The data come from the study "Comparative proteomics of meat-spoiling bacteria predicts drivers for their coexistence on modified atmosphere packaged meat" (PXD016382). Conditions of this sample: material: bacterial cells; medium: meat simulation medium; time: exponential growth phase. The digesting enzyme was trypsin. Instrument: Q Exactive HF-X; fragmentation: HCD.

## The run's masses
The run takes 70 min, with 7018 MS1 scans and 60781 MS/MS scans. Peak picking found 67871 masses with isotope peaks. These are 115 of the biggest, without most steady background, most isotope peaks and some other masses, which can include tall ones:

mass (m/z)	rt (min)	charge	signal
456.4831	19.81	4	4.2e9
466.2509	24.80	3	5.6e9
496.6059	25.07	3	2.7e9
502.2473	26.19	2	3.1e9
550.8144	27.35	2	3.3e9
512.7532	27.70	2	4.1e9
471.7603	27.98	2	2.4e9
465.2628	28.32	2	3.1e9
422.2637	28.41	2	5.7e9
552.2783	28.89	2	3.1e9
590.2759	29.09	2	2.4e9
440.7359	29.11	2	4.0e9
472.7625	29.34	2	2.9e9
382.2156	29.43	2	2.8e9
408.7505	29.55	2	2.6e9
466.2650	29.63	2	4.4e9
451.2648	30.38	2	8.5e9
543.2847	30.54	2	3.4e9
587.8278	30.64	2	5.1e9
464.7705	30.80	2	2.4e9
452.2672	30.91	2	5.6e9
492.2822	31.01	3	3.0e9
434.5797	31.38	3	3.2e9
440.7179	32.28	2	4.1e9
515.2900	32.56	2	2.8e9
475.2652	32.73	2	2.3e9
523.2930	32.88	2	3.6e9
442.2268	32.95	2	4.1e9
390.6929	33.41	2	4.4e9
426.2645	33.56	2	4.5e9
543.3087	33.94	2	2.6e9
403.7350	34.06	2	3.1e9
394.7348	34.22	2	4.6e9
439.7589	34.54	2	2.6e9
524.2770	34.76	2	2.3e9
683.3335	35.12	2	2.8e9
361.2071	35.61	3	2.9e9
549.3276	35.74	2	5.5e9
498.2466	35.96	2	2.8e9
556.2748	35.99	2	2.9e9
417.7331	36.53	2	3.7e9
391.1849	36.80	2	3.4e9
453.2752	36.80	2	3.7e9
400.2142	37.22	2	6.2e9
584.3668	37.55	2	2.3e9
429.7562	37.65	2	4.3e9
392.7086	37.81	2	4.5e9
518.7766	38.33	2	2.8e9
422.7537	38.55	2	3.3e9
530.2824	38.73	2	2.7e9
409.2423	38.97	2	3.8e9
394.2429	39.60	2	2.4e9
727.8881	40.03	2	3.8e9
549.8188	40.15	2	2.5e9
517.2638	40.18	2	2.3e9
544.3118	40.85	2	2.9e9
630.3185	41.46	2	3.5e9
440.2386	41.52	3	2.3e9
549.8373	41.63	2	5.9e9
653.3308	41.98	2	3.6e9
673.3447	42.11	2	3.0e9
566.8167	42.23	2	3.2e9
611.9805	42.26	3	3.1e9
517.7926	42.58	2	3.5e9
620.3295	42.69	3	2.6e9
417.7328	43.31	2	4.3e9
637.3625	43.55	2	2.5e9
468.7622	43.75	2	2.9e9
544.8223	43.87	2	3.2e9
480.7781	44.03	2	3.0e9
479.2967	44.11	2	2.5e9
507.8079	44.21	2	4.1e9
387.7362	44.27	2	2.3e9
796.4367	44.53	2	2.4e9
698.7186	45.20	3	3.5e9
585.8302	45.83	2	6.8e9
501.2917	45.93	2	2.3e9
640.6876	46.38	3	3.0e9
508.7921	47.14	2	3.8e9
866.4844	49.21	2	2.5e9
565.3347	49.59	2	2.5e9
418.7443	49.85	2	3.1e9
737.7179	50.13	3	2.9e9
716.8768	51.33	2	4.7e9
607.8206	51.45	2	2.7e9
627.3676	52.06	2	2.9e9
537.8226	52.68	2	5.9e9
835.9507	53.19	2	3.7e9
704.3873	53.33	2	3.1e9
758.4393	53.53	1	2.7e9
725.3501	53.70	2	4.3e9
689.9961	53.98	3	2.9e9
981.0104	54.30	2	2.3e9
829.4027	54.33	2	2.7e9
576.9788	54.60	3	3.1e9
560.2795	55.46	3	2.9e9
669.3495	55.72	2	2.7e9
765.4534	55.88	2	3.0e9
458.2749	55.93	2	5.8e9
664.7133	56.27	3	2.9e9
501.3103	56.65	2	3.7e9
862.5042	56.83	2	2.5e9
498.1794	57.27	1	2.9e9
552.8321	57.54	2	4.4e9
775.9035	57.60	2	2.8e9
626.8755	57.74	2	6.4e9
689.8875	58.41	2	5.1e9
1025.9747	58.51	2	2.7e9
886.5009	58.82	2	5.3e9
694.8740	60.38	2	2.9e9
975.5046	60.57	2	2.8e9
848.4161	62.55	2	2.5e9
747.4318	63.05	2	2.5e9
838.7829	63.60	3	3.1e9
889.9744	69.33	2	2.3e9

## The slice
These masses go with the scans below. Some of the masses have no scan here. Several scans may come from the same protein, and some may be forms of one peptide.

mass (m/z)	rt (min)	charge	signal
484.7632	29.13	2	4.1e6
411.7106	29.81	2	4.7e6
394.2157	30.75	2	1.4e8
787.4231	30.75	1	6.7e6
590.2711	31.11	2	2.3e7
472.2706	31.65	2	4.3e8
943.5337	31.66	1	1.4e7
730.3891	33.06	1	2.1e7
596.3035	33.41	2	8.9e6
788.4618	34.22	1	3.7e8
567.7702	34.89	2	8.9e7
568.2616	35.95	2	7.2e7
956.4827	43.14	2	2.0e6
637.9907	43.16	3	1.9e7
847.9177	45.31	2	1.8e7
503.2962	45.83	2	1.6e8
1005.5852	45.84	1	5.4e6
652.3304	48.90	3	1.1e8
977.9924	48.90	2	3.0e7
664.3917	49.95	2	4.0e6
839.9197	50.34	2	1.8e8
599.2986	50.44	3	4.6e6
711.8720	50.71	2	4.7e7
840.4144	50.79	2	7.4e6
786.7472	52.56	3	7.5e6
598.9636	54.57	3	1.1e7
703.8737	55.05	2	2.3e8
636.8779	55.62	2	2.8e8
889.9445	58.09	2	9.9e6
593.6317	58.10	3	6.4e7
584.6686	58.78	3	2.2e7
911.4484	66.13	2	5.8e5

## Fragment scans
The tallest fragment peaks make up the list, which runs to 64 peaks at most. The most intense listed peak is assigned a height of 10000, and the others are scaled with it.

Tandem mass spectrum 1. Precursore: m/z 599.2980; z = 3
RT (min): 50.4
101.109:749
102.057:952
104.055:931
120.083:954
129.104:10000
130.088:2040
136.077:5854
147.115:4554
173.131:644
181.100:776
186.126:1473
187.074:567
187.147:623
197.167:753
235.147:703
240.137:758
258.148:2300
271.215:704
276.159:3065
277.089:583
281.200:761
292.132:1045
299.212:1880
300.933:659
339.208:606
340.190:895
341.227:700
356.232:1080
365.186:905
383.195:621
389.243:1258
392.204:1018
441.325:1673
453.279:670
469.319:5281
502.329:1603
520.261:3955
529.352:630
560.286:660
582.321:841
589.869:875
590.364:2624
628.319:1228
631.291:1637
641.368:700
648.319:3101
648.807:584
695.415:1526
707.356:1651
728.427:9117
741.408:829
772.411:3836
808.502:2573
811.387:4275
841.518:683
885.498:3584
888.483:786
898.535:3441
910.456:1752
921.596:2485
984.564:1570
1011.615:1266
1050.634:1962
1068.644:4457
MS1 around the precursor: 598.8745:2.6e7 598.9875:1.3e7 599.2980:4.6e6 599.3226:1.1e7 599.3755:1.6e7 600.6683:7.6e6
Leading candidate: EGLTVMEM(ox)FISTHGAR with an M+1 precursor
ID confidence: 25%
Not ruled out: EGLTVM(ox)EMFISTHGAR with an M+1 precursor (20%); MAQDGAMM(ox)SEILIEIK (10%)
Marked peaks, taking the likeliest candidate: {"y6": 628.319, "y7 +I": 741.408, "y8 +F": 888.483, "b2 +EG": 187.074, "b4-H2O": 383.195, "a1": 102.057, "Imm-M": 104.055, "Imm-F": 120.083}

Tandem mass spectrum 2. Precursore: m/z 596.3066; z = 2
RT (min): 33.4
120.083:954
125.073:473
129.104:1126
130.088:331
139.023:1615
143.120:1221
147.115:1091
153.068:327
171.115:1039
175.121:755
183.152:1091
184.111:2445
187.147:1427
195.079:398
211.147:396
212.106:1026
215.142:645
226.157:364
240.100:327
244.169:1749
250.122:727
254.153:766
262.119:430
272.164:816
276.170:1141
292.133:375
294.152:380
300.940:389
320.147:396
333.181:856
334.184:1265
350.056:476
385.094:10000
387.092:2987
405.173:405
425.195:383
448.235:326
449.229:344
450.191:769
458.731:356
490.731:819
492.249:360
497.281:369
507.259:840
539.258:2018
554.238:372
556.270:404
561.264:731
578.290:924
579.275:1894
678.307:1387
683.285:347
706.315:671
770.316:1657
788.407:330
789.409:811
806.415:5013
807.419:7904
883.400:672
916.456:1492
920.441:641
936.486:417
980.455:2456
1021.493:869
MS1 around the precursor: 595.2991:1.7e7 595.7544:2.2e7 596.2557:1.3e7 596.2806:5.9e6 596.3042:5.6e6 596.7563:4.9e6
Leading candidate: AVTIEGETDTR
ID confidence: 90%
Marked peaks: {"y1 +R": 175.121, "y2 +T": 276.170, "y4 +TD": 492.249, "y8": 920.441, "y9 +T": 1021.493, "b2 +AV": 171.115, "b3 +T": 272.164, "b3-H2O": 254.153, "a2": 143.120, "a3": 244.169}
Likely co-fragmented peptide: NPPISEEMM(ox)K (2+, m/z 596.28): y1 147.115, b2 212.106, y2 294.152, y3 425.195, y4 554.238, y5 683.285, y6 770.316, y7 883.400, y8 980.455

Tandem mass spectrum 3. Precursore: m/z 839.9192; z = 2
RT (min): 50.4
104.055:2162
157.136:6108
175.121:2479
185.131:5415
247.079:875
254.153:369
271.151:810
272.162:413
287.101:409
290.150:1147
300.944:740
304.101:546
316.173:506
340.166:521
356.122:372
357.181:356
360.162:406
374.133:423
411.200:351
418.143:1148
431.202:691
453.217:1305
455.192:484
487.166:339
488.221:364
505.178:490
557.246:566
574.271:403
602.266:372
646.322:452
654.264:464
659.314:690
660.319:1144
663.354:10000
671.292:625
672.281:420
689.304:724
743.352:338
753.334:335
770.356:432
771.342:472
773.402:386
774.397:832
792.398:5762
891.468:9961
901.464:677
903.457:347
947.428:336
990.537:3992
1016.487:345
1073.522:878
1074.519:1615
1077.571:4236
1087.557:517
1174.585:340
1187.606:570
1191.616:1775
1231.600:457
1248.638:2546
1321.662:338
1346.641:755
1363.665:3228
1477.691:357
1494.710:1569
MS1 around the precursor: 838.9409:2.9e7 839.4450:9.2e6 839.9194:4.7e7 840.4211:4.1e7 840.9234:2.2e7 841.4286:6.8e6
Leading candidate: AIMDGNSVVEPLYDR
ID confidence: 99%
Marked peaks: {"y1 +R": 175.121, "y2 +D": 290.150, "y3 +Y": 453.217, "y5 +PL": 663.354, "y6 +E": 792.398, "y7 +V": 891.468, "y8 +V": 990.537, "y9 +S": 1077.571, "y10 +N": 1191.616, "y11 +G": 1248.638, "y12 +D": 1363.665, "y13 +M": 1494.710, "b2 +AI": 185.131, "b3 +M": 316.173, "b4 +D": 431.202, "b5 +G": 488.221, "b6 +N": 602.266, "b7 +S": 689.304, "b10 +VVE": 1016.487, "y5-NH3": 646.322, "y10-NH3": 1174.585, "y12-NH3": 1346.641, "y13-NH3": 1477.691, "b7-H2O": 671.292, "b7-NH3": 672.281, "b8-H2O": 770.356, "b8-NH3": 771.342, "a2": 157.136, "a6": 574.271, "MD internal": 247.079, "DGN internal": 287.101, "MDG internal": 304.101, "IMD internal": 360.162, "DGNS internal": 374.133, "MDGN internal": 418.143, "Imm-M": 104.055}

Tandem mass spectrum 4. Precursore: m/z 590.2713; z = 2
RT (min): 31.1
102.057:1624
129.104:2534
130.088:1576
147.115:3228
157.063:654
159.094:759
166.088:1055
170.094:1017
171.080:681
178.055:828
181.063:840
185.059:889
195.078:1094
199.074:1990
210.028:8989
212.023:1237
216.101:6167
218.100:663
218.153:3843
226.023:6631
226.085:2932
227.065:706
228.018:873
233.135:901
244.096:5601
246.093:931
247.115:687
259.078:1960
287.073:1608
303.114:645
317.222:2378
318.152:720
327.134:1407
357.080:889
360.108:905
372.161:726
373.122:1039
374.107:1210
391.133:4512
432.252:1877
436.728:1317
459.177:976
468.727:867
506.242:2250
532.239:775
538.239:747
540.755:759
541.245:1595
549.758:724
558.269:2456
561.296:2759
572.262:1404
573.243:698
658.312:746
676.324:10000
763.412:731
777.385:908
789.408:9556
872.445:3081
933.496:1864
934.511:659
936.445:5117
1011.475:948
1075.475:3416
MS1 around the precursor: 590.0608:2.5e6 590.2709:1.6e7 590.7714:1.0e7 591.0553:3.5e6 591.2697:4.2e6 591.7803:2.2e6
Leading candidate: NEM(ox)IDEDVAK
ID confidence: 99%
Marked peaks: {"y1 +K": 147.115, "y2 +A": 218.153, "y3 +V": 317.222, "y4 +D": 432.252, "y5 +E": 561.296, "y6 +D": 676.324, "y7 +I": 789.408, "y8 +M(ox)": 936.445, "y8^2+": 468.727, "b2 +NE": 244.096, "b3 +M(ox)": 391.133, "y1-H2O": 129.104, "y1-NH3": 130.088, "y6-H2O": 658.312, "y8-CH4SO": 872.445, "y8-CH4SO^2+": 436.728, "b2-H2O": 226.085, "b3-CH4SO": 327.134, "b3-H2O": 373.122, "b3-NH3": 374.107, "a2": 216.101, "precursor-CH4SO^2+": 558.269, "DED internal": 360.108, "DEDV internal": 459.177, "Imm-E": 102.057}

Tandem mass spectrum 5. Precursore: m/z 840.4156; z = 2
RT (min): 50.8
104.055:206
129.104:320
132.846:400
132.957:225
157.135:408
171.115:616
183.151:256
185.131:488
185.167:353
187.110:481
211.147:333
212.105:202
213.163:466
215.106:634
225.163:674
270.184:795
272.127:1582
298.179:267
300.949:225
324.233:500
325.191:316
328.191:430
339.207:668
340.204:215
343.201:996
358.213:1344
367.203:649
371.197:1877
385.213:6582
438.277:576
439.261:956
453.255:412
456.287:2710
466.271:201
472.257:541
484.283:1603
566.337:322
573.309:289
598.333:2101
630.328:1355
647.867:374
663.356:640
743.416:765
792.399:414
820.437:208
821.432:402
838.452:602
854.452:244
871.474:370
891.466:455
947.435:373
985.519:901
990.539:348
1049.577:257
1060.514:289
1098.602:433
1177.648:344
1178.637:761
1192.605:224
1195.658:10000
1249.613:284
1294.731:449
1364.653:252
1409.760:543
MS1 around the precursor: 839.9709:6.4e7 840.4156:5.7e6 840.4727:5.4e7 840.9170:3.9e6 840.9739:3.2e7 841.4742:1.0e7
Relative to scan 3, the neutral mass is about 0.99 Da heavier. The peaks in common include that scan's b2, y5, y6, y7 and y8. Shifted by that mass: that scan's y10 to 1192.605, y11 to 1249.613, y12 to 1364.653.
Leading candidate: AIMDGN(deam)SVVEPLYDR
ID confidence: 85%
Marked peaks: {"y5": 663.356, "y6 +E": 792.399, "y7 +V": 891.466, "y8 +V": 990.539, "y10 +N(deam)S": 1192.605, "y11 +G": 1249.613, "y12 +D": 1364.653, "b2 +AI": 185.131, "a2": 157.135, "Imm-M": 104.055}

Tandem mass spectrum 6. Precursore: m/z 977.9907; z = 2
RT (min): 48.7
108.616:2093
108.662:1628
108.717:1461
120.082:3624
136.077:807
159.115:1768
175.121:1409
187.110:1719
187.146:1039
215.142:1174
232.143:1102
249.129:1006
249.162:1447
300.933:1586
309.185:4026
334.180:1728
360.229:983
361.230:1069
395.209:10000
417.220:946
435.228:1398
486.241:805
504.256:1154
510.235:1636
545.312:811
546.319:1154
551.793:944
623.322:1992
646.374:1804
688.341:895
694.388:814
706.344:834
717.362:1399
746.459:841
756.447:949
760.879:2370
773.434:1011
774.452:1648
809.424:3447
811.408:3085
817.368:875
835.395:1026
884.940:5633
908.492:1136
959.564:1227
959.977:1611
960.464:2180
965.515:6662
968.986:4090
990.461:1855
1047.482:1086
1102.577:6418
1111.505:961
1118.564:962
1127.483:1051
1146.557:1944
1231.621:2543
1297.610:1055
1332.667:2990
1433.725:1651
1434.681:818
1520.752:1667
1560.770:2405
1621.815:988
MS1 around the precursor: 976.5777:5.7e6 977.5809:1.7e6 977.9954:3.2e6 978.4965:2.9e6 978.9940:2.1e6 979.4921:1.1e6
Leading candidate: SVFTSTTEHGVSVLDYGR
ID confidence: 99%
Marked peaks: {"y1 +R": 175.121, "y2 +G": 232.143, "y3 +Y": 395.209, "y4 +D": 510.235, "y5 +L": 623.322, "y7 +SV": 809.424, "y8 +V": 908.492, "y9 +G": 965.515, "y10 +H": 1102.577, "y10^2+": 551.793, "y11 +E": 1231.621, "y13 +TT": 1433.725, "y13^2+": 717.362, "y14 +S": 1520.752, "y14^2+": 760.879, "y15 +T": 1621.815, "y15^2+": 811.408, "y16^2+ +F": 884.940, "b2 +SV": 187.110, "b3 +F": 334.180, "b4 +T": 435.228, "b9": 990.461, "b10 +G": 1047.482, "b11 +V": 1146.557, "b13 +SV": 1332.667, "b15 +LD": 1560.770, "b4-H2O": 417.220, "b5-H2O": 504.256, "b7-H2O": 706.344, "b8-H2O": 835.395, "a2": 159.115, "a11": 1118.564, "precursor-H2O^2+": 968.986, "Imm-F": 120.082, "Imm-Y": 136.077}

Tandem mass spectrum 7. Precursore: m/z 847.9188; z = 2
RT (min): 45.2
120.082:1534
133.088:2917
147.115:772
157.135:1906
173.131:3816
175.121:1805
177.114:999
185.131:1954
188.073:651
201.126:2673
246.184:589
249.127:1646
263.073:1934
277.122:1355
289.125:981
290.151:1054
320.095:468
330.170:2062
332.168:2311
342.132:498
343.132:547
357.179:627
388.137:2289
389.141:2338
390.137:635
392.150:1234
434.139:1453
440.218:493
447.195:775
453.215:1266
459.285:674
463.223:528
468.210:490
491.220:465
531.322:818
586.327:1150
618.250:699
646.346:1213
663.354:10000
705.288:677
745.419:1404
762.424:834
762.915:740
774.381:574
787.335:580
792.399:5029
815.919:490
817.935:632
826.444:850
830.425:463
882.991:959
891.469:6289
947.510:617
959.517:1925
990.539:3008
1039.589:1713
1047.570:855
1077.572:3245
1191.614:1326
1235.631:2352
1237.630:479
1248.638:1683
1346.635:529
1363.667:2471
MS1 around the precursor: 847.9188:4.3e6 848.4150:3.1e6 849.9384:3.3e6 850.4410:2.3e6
Compared with scan 3, the neutral mass is about 16.00 Da heavier. The peaks in common include scan 3's y5, y6, y7, y8, y9, y10, y11 and y12. Moved by the same mass: that scan's b3 to 332.168, b4 to 447.195.
Leading candidate: AIM(ox)DGNSVVEPLYDR
ID confidence: 99%
Marked peaks: {"y1 +R": 175.121, "y2 +D": 290.151, "y3 +Y": 453.215, "y5 +PL": 663.354, "y6 +E": 792.399, "y7 +V": 891.469, "y8 +V": 990.539, "y9 +S": 1077.572, "y10 +N": 1191.614, "y11 +G": 1248.638, "y12 +D": 1363.667, "b2 +AI": 185.131, "b3 +M(ox)": 332.168, "b4 +D": 447.195, "y6-H2O": 774.381, "y12-NH3": 1346.635, "b5-CH4SO": 440.218, "b8-NH3": 787.335, "a2": 157.135, "precursor-CH4SO^2+": 815.919, "M(ox)D internal": 263.073, "M(ox)DG internal": 320.095, "M(ox)DGN internal": 434.139}

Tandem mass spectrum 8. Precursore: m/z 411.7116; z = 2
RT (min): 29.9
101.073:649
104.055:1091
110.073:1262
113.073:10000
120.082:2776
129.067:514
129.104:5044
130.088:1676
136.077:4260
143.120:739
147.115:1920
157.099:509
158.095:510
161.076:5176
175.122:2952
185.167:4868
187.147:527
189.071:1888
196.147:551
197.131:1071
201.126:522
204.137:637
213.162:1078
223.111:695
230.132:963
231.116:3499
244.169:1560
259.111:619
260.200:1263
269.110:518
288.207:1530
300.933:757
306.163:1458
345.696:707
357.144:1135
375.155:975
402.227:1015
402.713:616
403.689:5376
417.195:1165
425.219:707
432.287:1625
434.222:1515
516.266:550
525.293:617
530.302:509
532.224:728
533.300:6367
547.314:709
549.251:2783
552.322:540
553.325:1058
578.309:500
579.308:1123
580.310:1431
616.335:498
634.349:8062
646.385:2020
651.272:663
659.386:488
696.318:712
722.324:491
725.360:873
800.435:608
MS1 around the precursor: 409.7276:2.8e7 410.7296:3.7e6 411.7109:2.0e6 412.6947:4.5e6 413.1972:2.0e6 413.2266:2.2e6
Leading candidate: GMSDTALK
ID confidence: 90%
Marked peaks: {"y1 +K": 147.115, "y2 +L": 260.200, "y4 +TA": 432.287, "y5 +D": 547.314, "y6 +S": 634.349, "b2 +GM": 189.071, "y1-H2O": 129.104, "y1-NH3": 130.088, "y6-H2O": 616.335, "a2": 161.076, "SDTA internal": 375.155, "Imm-M": 104.055}

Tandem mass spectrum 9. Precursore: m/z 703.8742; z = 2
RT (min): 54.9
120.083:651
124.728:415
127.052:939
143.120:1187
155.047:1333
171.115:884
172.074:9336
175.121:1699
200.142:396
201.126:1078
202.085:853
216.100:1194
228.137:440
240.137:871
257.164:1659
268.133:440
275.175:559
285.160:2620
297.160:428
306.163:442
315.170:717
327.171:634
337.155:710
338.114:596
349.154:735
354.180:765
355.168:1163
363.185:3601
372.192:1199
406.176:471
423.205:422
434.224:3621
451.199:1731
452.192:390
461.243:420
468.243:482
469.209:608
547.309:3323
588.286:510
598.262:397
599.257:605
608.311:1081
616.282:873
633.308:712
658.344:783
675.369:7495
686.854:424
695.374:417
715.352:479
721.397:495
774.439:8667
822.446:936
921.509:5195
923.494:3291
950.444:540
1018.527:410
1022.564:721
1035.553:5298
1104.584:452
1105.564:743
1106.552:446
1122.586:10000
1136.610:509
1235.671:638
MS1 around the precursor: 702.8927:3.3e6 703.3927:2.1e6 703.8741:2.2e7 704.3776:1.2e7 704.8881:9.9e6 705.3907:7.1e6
Leading candidate: GNISNFVQLAGMR
ID confidence: 99%
Marked peaks: {"y1 +R": 175.121, "y2 +M": 306.163, "y3 +G": 363.185, "y4 +A": 434.224, "y5 +L": 547.309, "y6 +Q": 675.369, "y7 +V": 774.439, "y8 +F": 921.509, "y9 +N": 1035.553, "y10 +S": 1122.586, "y11 +I": 1235.671, "b2 +GN": 172.074, "b3 +I": 285.160, "b4 +S": 372.192, "b6 +NF": 633.308, "y6-NH3": 658.344, "y9-NH3": 1018.527, "y10-H2O": 1104.584, "y10-NH3": 1105.564, "b2-NH3": 155.047, "b3-NH3": 268.133, "b4-H2O": 354.180, "b4-NH3": 355.168, "b5-NH3": 469.209, "b6-NH3": 616.282, "b7-NH3": 715.352, "a3": 257.164, "NI-CO internal": 200.142, "IS internal": 201.126, "SN internal": 202.085, "NI internal": 228.137, "NIS-H2O internal": 297.160, "NIS internal": 315.170, "SNF internal": 349.154, "Imm-F": 120.083}
Likely co-fragmented peptide: GITNVTTIFADGAK (2+, m/z 704.39): b2 171.115, y3 275.175, y5 461.243, y6 608.311, y7 721.397, y8 822.446, y9 923.494, y10 1022.564, y11 1136.610

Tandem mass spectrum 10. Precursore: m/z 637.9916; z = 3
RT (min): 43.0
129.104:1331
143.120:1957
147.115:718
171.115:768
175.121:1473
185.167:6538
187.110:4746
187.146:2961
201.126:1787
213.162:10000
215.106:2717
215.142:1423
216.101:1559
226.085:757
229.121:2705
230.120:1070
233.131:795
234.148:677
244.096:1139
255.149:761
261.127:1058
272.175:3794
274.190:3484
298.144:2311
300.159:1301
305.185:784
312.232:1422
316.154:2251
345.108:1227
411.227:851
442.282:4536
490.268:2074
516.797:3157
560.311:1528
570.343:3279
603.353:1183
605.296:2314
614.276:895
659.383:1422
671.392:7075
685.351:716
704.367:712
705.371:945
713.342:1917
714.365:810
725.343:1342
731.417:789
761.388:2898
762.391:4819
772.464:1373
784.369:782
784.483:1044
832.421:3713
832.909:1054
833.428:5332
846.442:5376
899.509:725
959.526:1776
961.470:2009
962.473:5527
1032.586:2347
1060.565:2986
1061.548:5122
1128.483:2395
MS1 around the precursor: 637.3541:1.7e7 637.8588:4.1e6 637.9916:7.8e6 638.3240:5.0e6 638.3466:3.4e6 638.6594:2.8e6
Leading candidate: NFHTGGVAGGN(deam)DITQGLPR
ID confidence: 95%
Marked peaks: {"y1 +R": 175.121, "y2 +P": 272.175, "y4 +GL": 442.282, "y5 +Q": 570.343, "y6 +T": 671.392, "y7 +I": 784.483, "y8 +D": 899.509, "b6": 614.276, "b7 +V": 713.342, "b12": 1128.483, "y2-NH3": 255.149, "a7": 685.351}

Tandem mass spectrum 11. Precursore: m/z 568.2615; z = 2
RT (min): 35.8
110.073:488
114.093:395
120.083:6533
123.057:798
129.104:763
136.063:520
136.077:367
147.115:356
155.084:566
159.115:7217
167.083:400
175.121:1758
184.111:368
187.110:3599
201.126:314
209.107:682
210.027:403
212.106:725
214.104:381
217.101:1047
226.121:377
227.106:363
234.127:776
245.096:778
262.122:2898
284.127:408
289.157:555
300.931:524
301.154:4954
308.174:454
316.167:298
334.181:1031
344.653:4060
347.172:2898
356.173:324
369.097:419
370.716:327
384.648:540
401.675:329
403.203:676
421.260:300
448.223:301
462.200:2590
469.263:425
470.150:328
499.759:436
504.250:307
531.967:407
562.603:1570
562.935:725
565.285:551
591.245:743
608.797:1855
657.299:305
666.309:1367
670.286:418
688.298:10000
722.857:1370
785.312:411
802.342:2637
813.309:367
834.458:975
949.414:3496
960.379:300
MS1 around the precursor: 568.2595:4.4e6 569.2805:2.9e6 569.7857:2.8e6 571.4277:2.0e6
Leading candidate: SVFNPEN(deam)GDR
ID confidence: 99%
Marked peaks: {"y1 +R": 175.121, "y3 +GD": 347.172, "y4 +N(deam)": 462.200, "y5 +E": 591.245, "y6 +P": 688.298, "y6^2+": 344.653, "y7 +N": 802.342, "y7^2+": 401.675, "y8 +F": 949.414, "b2 +SV": 187.110, "b3 +F": 334.181, "b4 +N": 448.223, "y6-H2O": 670.286, "y7-NH3": 785.312, "b3-H2O": 316.167, "b6-NH3": 657.299, "a2": 159.115, "NP-CO internal": 184.111, "NP internal": 212.106, "PE internal": 227.106, "FN-CO internal": 234.127, "FN internal": 262.122, "Imm-F": 120.083}

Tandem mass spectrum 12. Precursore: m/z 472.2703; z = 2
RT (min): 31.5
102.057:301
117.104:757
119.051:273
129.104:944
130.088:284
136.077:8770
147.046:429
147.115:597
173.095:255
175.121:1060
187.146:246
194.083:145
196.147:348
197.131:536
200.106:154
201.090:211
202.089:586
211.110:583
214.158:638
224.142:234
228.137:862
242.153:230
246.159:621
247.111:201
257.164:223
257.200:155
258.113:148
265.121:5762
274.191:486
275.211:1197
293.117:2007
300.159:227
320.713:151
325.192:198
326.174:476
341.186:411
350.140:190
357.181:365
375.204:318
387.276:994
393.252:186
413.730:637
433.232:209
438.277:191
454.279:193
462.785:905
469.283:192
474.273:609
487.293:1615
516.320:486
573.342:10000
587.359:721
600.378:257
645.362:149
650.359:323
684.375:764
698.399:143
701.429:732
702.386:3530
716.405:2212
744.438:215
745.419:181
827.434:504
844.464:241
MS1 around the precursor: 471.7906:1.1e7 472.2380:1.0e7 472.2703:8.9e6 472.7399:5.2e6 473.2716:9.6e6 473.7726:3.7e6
Leading candidate: VQEIVEAR
ID confidence: 99%
Marked peaks: {"y1 +R": 175.121, "y2 +A": 246.159, "y3 +E": 375.204, "y4 +V": 474.273, "y5 +I": 587.359, "y6 +E": 716.405, "y7 +Q": 844.464, "b2 +VQ": 228.137, "b3 +E": 357.181, "y7-NH3": 827.434, "y7-H2O^2+": 413.730, "b2-NH3": 211.110, "Imm-E": 102.057}
Likely co-fragmented peptide: AEVEANLAK (2+, m/z 472.76): y1 147.115, b2 201.090, b3 300.159, y5 516.320, y6 645.362, y7 744.438

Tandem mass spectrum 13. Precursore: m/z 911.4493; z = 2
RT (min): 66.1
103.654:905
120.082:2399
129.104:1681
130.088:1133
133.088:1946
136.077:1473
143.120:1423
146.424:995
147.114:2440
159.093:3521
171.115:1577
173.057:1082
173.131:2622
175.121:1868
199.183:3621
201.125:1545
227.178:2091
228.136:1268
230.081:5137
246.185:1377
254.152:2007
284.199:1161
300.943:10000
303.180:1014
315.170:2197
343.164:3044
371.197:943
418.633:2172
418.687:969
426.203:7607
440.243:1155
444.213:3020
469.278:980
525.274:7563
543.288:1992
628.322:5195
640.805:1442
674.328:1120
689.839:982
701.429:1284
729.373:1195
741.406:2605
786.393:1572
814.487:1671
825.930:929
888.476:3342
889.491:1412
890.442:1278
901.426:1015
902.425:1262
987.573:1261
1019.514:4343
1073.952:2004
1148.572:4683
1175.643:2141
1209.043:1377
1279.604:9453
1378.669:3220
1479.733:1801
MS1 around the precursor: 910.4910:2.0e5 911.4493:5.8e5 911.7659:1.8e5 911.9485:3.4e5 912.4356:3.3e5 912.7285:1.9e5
Leading candidate: (carb)-EGLTVMEMFISTHGAR
ID confidence: 90%
Marked peaks: {"y1 +R": 175.121, "y3 +GA": 303.180, "y4 +H": 440.243, "y6 +ST": 628.322, "y7 +I": 741.406, "y8 +F": 888.476, "y9 +M": 1019.514, "y10 +E": 1148.572, "y11 +M": 1279.604, "y12 +V": 1378.669, "y12^2+": 689.839, "y13 +T": 1479.733, "b1 +(carb)-E": 173.057, "b2 +G": 230.081, "b3 +L": 343.164, "b4 +T": 444.213, "b5 +V": 543.288, "b6 +M": 674.328, "b4-H2O": 426.203, "b5-H2O": 525.274, "a3": 315.170, "precursor-H2O^2+": 902.425, "GL-CO internal": 143.120, "GL internal": 171.115, "TV-CO internal": 173.131, "TV internal": 201.125, "Imm-F": 120.082}

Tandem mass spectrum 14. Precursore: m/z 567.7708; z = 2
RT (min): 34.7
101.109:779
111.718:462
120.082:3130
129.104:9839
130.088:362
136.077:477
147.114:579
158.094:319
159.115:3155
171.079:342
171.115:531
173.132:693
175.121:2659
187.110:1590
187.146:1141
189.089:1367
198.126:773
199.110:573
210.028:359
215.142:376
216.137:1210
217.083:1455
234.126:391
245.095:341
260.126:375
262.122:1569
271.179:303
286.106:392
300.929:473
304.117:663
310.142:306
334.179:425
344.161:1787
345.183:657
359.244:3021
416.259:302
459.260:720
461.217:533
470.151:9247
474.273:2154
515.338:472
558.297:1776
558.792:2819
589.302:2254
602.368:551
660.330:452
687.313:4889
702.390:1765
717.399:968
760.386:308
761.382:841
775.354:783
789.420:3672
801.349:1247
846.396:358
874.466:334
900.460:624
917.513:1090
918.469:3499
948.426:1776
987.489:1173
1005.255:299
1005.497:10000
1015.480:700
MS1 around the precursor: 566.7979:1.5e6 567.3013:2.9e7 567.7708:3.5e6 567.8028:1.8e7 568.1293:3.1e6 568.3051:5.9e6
Relative to scan 11, the neutral mass is about 0.98 Da lighter. Shared peaks include scan 11's b2, b3 and y1. Moved by the same mass, divided by the ion's charge: scan 11's y4 to 461.217, y6 to 687.313, y6^2+ to 344.161, y7 to 801.349, y8 to 948.426.
Leading candidate: SVFNPENGDR
ID confidence: 99%
Marked peaks: {"y1 +R": 175.121, "y4 +NGD": 461.217, "y6 +PE": 687.313, "y6^2+": 344.161, "y7 +N": 801.349, "y8 +F": 948.426, "b2 +SV": 187.110, "b3 +F": 334.179, "y1-NH3": 158.094, "a2": 159.115, "Imm-F": 120.082}
Likely co-fragmented peptide: KSESLDDALR (2+, m/z 567.30): b2 216.137, b3 345.183, y3 359.244, y4 474.273, y5 589.302, b6 660.330, y6 702.390, b7 775.354, y7 789.420, b8 846.396, y8 918.469, y9 1005.497

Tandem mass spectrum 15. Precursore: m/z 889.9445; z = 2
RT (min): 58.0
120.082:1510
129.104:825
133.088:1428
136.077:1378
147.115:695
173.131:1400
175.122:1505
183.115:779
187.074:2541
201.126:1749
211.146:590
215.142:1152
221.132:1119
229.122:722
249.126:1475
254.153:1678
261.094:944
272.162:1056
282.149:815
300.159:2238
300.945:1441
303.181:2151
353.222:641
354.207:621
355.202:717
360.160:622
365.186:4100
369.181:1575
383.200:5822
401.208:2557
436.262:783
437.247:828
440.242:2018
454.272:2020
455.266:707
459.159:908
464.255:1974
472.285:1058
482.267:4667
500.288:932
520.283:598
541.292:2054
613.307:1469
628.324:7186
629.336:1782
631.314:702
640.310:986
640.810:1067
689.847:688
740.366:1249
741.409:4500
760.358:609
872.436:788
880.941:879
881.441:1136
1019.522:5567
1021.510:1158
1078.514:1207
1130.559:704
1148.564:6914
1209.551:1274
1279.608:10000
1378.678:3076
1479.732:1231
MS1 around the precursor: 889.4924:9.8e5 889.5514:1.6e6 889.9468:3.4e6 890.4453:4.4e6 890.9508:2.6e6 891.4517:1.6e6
Against scan 13, the neutral mass is about 43.01 Da lighter. The peaks in common include scan 13's y6, y7, y9, y10, y11, y12, y12^2+ and y13. Moved by the same mass: that scan's b2 to 187.074, b3 to 300.159, b4 to 401.208, b6 to 631.314.
Leading candidate: EGLTVMEMFISTHGAR
ID confidence: 99%
Marked peaks: {"y1 +R": 175.122, "y3 +GA": 303.181, "y4 +H": 440.242, "y5 +T": 541.292, "y6 +S": 628.324, "y7 +I": 741.409, "y9 +MF": 1019.522, "y10 +E": 1148.564, "y11 +M": 1279.608, "y11^2+": 640.310, "y12 +V": 1378.678, "y12^2+": 689.847, "y13 +T": 1479.732, "y13^2+": 740.366, "b2 +EG": 187.074, "b3 +L": 300.159, "b4 +T": 401.208, "b6 +VM": 631.314, "b7 +E": 760.358, "y10-H2O": 1130.559, "b3-H2O": 282.149, "b4-H2O": 383.200, "b5-H2O": 482.267, "b6-H2O": 613.307, "a3": 272.162, "precursor-H2O^2+": 880.941, "TV-CO internal": 173.131, "TV-H2O internal": 183.115, "TV internal": 201.126, "LT internal": 215.142, "ME internal": 261.094, "VME internal": 360.160, "Imm-F": 120.082, "y11^2+ isotope": 640.810, "precursor-H2O^2+ isotope": 881.441}

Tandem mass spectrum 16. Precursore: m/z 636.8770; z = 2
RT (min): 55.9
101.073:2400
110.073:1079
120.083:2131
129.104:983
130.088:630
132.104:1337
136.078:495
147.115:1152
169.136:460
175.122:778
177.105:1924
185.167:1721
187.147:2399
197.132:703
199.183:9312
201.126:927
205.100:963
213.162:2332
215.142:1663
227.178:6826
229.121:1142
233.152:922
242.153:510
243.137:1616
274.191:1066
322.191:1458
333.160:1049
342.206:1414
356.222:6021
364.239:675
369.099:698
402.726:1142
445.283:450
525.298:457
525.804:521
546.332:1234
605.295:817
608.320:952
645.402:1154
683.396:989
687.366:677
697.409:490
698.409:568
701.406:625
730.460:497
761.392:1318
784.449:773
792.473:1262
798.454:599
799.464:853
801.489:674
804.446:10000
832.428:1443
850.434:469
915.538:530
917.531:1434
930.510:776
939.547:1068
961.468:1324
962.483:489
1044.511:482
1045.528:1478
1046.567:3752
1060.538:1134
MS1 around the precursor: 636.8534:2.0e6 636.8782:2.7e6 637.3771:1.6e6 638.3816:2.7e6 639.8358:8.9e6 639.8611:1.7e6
Leading candidate: IIELPVTANFR
ID confidence: 99%
Marked peaks: {"y1 +R": 175.122, "y2 +F": 322.191, "y5 +TAN": 608.320, "y7 +PV": 804.446, "y7^2+": 402.726, "y8 +L": 917.531, "y9 +E": 1046.567, "b2 +II": 227.178, "b3 +E": 356.222, "a2": 199.183, "PV-CO internal": 169.136, "PV internal": 197.132, "VT internal": 201.126, "IE-CO internal": 215.142, "IE internal": 243.137, "ANF internal": 333.160, "Imm-F": 120.083}
Likely co-fragmented peptide: VLVEAGVSEDVR (2+, m/z 636.85): b2 213.162, y2 274.191, y5 605.295, y7 761.392, y8 832.428, y9 961.468, y10 1060.538

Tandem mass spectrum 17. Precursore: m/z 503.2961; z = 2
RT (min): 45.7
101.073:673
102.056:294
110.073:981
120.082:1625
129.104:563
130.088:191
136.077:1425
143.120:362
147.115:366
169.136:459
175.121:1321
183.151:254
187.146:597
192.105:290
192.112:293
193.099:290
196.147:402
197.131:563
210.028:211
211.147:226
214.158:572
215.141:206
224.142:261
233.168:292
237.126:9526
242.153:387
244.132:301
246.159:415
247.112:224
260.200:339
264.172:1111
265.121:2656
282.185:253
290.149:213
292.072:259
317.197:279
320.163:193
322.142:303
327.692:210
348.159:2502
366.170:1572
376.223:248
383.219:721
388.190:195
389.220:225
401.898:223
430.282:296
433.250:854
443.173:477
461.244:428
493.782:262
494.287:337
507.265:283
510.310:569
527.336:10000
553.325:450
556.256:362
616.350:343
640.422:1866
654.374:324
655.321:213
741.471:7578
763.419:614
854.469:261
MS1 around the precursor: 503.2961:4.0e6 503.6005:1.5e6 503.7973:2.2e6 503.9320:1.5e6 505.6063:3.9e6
Leading candidate: TYTLPLAAR
ID confidence: 99%
Marked peaks: {"y1 +R": 175.121, "y2 +A": 246.159, "y3 +A": 317.197, "y4 +L": 430.282, "y5 +P": 527.336, "y5^2+": 264.172, "y6 +L": 640.422, "y7 +T": 741.471, "b2 +TY": 265.121, "b3 +T": 366.170, "y5-NH3": 510.310, "b2-H2O": 247.112, "b3-H2O": 348.159, "b4-H2O": 461.244, "a2": 237.126, "precursor-H2O^2+": 494.287, "LP-CO internal": 183.151, "TL-CO internal": 187.146, "TL-H2O internal": 197.131, "LP internal": 211.147, "TL internal": 215.141, "PLA internal": 282.185, "Imm-Y": 136.077}

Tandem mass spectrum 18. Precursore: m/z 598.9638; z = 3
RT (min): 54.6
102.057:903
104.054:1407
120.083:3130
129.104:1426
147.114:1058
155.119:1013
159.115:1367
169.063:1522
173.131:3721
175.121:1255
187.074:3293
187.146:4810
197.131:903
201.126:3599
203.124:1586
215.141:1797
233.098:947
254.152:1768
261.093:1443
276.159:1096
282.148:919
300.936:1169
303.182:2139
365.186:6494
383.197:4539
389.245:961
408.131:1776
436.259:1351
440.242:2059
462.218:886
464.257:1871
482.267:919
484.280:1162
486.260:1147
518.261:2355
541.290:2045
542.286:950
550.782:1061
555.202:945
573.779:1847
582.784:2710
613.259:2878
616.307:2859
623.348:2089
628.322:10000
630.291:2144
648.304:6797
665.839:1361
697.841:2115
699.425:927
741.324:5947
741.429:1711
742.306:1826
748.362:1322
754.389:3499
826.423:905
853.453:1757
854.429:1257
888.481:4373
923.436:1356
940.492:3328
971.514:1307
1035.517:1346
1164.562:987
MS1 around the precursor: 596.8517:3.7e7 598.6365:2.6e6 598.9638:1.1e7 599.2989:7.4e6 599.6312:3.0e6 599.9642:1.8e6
Against scan 15, the neutral mass is about 16.00 Da heavier. The peaks in common include that scan's b2, y1, y3, y4, y5 and y6. Moved by the same mass, divided by the ion's charge: scan 15's y9 to 1035.517, y10 to 1164.562, y11^2+ to 648.304, y12^2+ to 697.841, y13^2+ to 748.362.
Leading candidate: EGLTVMEM(ox)FISTHGAR
ID confidence: 99%
Marked peaks: {"y1 +R": 175.121, "y3 +GA": 303.182, "y4 +H": 440.242, "y5 +T": 541.290, "y6 +S": 628.322, "y8 +FI": 888.481, "y9 +M(ox)": 1035.517, "y9^2+": 518.261, "y10 +E": 1164.562, "y10^2+": 582.784, "y11^2+ +M": 648.304, "y12^2+ +V": 697.841, "y13^2+ +T": 748.362, "b2 +EG": 187.074, "y9-CH4SO": 971.514, "y9-CH4SO^2+": 486.260, "y10-CH4SO^2+": 550.782, "y10-H2O^2+": 573.779, "y11-CH4SO^2+": 616.307, "y12-CH4SO^2+": 665.839, "b2-H2O": 169.063, "b3-H2O": 282.148, "b4-H2O": 383.197, "b5-H2O": 482.267, "a1": 102.057, "TV-CO internal": 173.131, "LT-CO internal": 187.146, "LT-H2O internal": 197.131, "TV internal": 201.126, "LT internal": 215.141, "ME-CO internal": 233.098, "ME internal": 261.093, "MEM(ox) internal": 408.131, "MEM(ox)F internal": 555.202, "Imm-M": 104.054, "Imm-F": 120.083}
Likely co-fragmented peptide: RPEDDQISVMSFIEK (3+, m/z 598.64): y1 147.114, y2 276.159, y3 389.245, y5 623.348, b6 741.324, y6 754.389, y8 940.492

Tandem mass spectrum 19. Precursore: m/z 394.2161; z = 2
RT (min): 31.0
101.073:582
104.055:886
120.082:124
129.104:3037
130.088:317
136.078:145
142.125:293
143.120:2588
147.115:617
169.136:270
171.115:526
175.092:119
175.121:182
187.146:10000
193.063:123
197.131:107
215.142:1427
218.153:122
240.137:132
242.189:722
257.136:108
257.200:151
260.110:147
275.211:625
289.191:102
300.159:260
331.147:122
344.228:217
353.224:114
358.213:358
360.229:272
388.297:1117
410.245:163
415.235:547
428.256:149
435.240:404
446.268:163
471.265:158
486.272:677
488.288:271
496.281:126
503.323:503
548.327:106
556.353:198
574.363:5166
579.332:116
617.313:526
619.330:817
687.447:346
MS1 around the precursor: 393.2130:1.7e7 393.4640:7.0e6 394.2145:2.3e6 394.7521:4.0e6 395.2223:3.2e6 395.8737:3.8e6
Leading candidate: GLMAGPGGK
ID confidence: 99%
Marked peaks: {"y1 +K": 147.115, "y4 +PGG": 358.213, "y5 +G": 415.235, "y6 +A": 486.272, "y7 +M": 617.313, "b2 +GL": 171.115, "y1-H2O": 129.104, "y1-NH3": 130.088, "a2": 143.120, "Imm-M": 104.055}

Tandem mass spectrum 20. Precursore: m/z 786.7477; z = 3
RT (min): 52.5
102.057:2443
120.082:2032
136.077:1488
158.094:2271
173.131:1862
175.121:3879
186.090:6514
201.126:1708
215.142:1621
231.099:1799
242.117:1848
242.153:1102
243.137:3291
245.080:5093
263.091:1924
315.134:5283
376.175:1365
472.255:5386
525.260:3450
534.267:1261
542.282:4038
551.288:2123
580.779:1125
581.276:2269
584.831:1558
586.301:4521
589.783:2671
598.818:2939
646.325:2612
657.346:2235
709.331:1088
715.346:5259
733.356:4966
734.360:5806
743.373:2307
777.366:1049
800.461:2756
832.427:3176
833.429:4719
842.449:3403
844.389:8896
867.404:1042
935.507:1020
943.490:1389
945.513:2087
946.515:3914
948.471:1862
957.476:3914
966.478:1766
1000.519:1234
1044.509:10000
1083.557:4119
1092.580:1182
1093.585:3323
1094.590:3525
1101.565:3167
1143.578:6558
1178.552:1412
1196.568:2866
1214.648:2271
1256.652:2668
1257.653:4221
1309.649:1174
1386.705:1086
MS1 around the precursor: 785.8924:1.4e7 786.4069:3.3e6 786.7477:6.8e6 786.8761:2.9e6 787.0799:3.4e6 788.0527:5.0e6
Leading candidate: GRAEISEVTGTIVSIEENPAER with an M+1 precursor
ID confidence: 99%
Marked peaks: {"y1 +R": 175.121, "y4 +PAE": 472.255, "y5 +N": 586.301, "y6 +E": 715.346, "y7 +E": 844.389, "y8 +I": 957.476, "y9 +S": 1044.509, "y10 +V": 1143.578, "y11 +I": 1256.652, "b7": 743.373, "b8 +V": 842.449, "b9 +T": 943.490, "b10 +G": 1000.519, "b11 +T": 1101.565, "b11^2+": 551.288, "b12 +I": 1214.648, "y1-NH3": 158.094, "b11-H2O": 1083.557, "b11-H2O^2+": 542.282, "b12-H2O^2+": 598.818, "IS-CO internal": 173.131, "IS internal": 201.126, "TI internal": 215.142, "EI internal": 243.137, "Imm-E": 102.057, "y11 isotope": 1257.653}

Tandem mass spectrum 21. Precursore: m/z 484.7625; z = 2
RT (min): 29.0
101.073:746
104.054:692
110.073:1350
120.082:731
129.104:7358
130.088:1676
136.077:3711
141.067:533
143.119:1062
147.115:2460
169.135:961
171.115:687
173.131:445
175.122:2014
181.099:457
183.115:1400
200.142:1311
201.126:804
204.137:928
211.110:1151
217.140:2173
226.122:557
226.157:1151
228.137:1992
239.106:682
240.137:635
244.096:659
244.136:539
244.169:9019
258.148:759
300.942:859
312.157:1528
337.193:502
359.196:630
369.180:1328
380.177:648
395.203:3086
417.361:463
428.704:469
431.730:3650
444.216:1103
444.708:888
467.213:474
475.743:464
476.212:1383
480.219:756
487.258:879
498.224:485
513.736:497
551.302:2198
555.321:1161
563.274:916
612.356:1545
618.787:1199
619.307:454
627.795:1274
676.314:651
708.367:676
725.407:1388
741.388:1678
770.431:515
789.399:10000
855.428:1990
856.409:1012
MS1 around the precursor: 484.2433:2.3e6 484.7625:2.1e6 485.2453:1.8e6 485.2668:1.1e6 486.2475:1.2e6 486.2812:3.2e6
Leading candidate: INEGPVDPK
ID confidence: 99%
Marked peaks: {"y1 +K": 147.115, "y2 +P": 244.169, "y3 +D": 359.196, "y5 +PV": 555.321, "y7 +EG": 741.388, "y8 +N": 855.428, "b2 +IN": 228.137, "y1-H2O": 129.104, "y1-NH3": 130.088, "y2-H2O": 226.157, "b2-NH3": 211.110, "a2": 200.142, "PVD internal": 312.157, "GPVD internal": 369.180}

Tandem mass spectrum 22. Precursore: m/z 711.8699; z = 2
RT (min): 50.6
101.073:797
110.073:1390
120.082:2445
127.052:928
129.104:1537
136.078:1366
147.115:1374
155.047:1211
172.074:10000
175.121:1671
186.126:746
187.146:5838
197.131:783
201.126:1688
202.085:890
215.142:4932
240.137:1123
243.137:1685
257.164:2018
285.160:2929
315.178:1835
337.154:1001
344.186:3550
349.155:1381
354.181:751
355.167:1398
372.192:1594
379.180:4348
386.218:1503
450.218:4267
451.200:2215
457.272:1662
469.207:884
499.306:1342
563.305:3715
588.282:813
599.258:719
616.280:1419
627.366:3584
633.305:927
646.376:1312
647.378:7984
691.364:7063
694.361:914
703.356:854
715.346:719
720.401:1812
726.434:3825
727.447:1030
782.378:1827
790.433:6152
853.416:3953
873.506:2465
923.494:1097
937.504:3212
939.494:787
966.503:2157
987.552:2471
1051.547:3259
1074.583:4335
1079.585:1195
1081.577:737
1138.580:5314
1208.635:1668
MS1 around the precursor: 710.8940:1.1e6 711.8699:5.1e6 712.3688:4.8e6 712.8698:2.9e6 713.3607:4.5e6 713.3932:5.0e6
Against scan 9, the neutral mass is about 15.99 Da heavier. The peaks in common include scan 9's b2, b3, b4, b6 and y1. Shifted by that mass: scan 9's y3 to 379.180, y4 to 450.218, y5 to 563.305, y6 to 691.364, y7 to 790.433.
Leading candidate: GNISNFVQLAGM(ox)R
ID confidence: 99%
Marked peaks: {"y1 +R": 175.121, "y3 +GM(ox)": 379.180, "y4 +A": 450.218, "y5 +L": 563.305, "y6 +Q": 691.364, "y7 +V": 790.433, "y8 +F": 937.504, "y9 +N": 1051.547, "y10 +S": 1138.580, "b2 +GN": 172.074, "b3 +I": 285.160, "b4 +S": 372.192, "b6 +NF": 633.305, "y4-CH4SO": 386.218, "y5-CH4SO": 499.306, "y6-CH4SO": 627.366, "y7-CH4SO": 726.434, "y8-CH4SO": 873.506, "y9-CH4SO": 987.552, "y10-CH4SO": 1074.583, "b2-NH3": 155.047, "b4-H2O": 354.181, "b4-NH3": 355.167, "b5-NH3": 469.207, "b6-NH3": 616.280, "b7-NH3": 715.346, "a3": 257.164, "precursor-NH3^2+": 703.356, "IS internal": 201.126, "SN internal": 202.085, "SNF internal": 349.155, "Imm-Q": 101.073, "Imm-F": 120.082}
Likely co-fragmented peptide: TIELIASENFASK (2+, m/z 711.88): y1 147.115, b2 215.142, b3 344.186, b4 457.272, y7 782.378, y8 853.416, y9 966.503, y10 1079.585, y11 1208.635

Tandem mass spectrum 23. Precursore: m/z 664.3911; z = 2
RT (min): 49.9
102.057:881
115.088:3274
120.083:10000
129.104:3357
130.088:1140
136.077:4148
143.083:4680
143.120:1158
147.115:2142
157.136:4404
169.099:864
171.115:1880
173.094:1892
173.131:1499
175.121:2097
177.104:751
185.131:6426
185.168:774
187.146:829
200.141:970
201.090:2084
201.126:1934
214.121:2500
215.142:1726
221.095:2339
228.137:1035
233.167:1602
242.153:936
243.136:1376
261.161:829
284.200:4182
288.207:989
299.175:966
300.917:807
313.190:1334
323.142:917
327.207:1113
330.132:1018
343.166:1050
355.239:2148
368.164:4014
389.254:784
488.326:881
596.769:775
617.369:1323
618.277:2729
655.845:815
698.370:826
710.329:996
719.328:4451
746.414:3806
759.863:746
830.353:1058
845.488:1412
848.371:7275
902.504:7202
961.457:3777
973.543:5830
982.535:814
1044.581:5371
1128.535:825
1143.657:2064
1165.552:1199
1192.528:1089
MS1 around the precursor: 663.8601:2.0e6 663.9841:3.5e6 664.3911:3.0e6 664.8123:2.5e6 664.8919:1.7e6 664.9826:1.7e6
Leading candidate: AIVAAGVEEVTIR
ID confidence: 99%
Marked peaks: {"y1 +R": 175.121, "y2 +I": 288.207, "y3 +T": 389.254, "y4 +V": 488.326, "y5 +E": 617.369, "y6 +E": 746.414, "y7 +V": 845.488, "y8 +G": 902.504, "y9 +A": 973.543, "y10 +A": 1044.581, "y11 +V": 1143.657, "b2 +AI": 185.131, "b3 +V": 284.200, "b4 +A": 355.239, "a2": 157.136, "AGV internal": 228.137, "VAA internal": 242.153, "VAAG internal": 299.175, "Imm-E": 102.057}

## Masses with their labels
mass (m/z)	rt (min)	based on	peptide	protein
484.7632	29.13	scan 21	INEGPVDPK	rpoC
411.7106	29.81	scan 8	GMSDTALK	rpoC
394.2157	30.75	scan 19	GLMAGPGGK	rpoC
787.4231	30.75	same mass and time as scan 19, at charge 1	GLMAGPGGK	rpoC
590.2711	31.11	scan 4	NEM(ox)IDEDVAK	rpoC
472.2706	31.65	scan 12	VQEIVEAR	rpoC
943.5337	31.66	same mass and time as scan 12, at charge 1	VQEIVEAR	rpoC
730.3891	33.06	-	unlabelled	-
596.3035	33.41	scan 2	AVTIEGETDTR	rpoC
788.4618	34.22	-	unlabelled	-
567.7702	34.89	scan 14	SVFNPENGDR	rpoC
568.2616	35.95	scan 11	SVFNPEN(deam)GDR	rpoC
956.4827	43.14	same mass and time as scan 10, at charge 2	NFHTGGVAGGN(deam)DITQGLPR	rpoC
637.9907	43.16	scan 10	NFHTGGVAGGN(deam)DITQGLPR	rpoC
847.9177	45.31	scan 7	AIM(ox)DGNSVVEPLYDR	rpoC
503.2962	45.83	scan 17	TYTLPLAAR	rpoC
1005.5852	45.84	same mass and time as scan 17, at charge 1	TYTLPLAAR	rpoC
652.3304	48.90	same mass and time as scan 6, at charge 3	SVFTSTTEHGVSVLDYGR	rpoC
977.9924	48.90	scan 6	SVFTSTTEHGVSVLDYGR	rpoC
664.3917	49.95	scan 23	AIVAAGVEEVTIR	rpoC
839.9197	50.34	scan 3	AIMDGNSVVEPLYDR	rpoC
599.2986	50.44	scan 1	EGLTVMEM(ox)FISTHGAR with an M+1 precursor (only a guess)	rpoC, if the peptide is right
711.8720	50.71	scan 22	GNISNFVQLAGM(ox)R	rpoC
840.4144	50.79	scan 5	AIMDGN(deam)SVVEPLYDR	rpoC
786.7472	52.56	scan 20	GRAEISEVTGTIVSIEENPAER with an M+1 precursor	rpoC
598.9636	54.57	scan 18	EGLTVMEM(ox)FISTHGAR	rpoC
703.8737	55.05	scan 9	GNISNFVQLAGMR	rpoC
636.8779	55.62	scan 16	IIELPVTANFR	rpoC
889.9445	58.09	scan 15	EGLTVMEMFISTHGAR	rpoC
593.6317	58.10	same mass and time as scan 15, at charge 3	EGLTVMEMFISTHGAR	rpoC
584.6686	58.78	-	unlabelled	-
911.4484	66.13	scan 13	(carb)-EGLTVMEMFISTHGAR	rpoC

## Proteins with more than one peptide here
- Scans 2, 3, 4, 5, 6, 7, 8, 9, 10, 11, 12, 13, 14, 15, 16, 17, 18, 19, 20, 21, 22 and 23: 16 peptides of DNA-directed RNA polymerase subunit beta' (rpoC, A0AB35G0Q7). These scans cover residues 737-785, 787-794, 829-843, 852-861, 866-906, 939-965, 969-990, 993-1012 and 1027-1035 of its 1220 residues. Scan 1 may belong here too.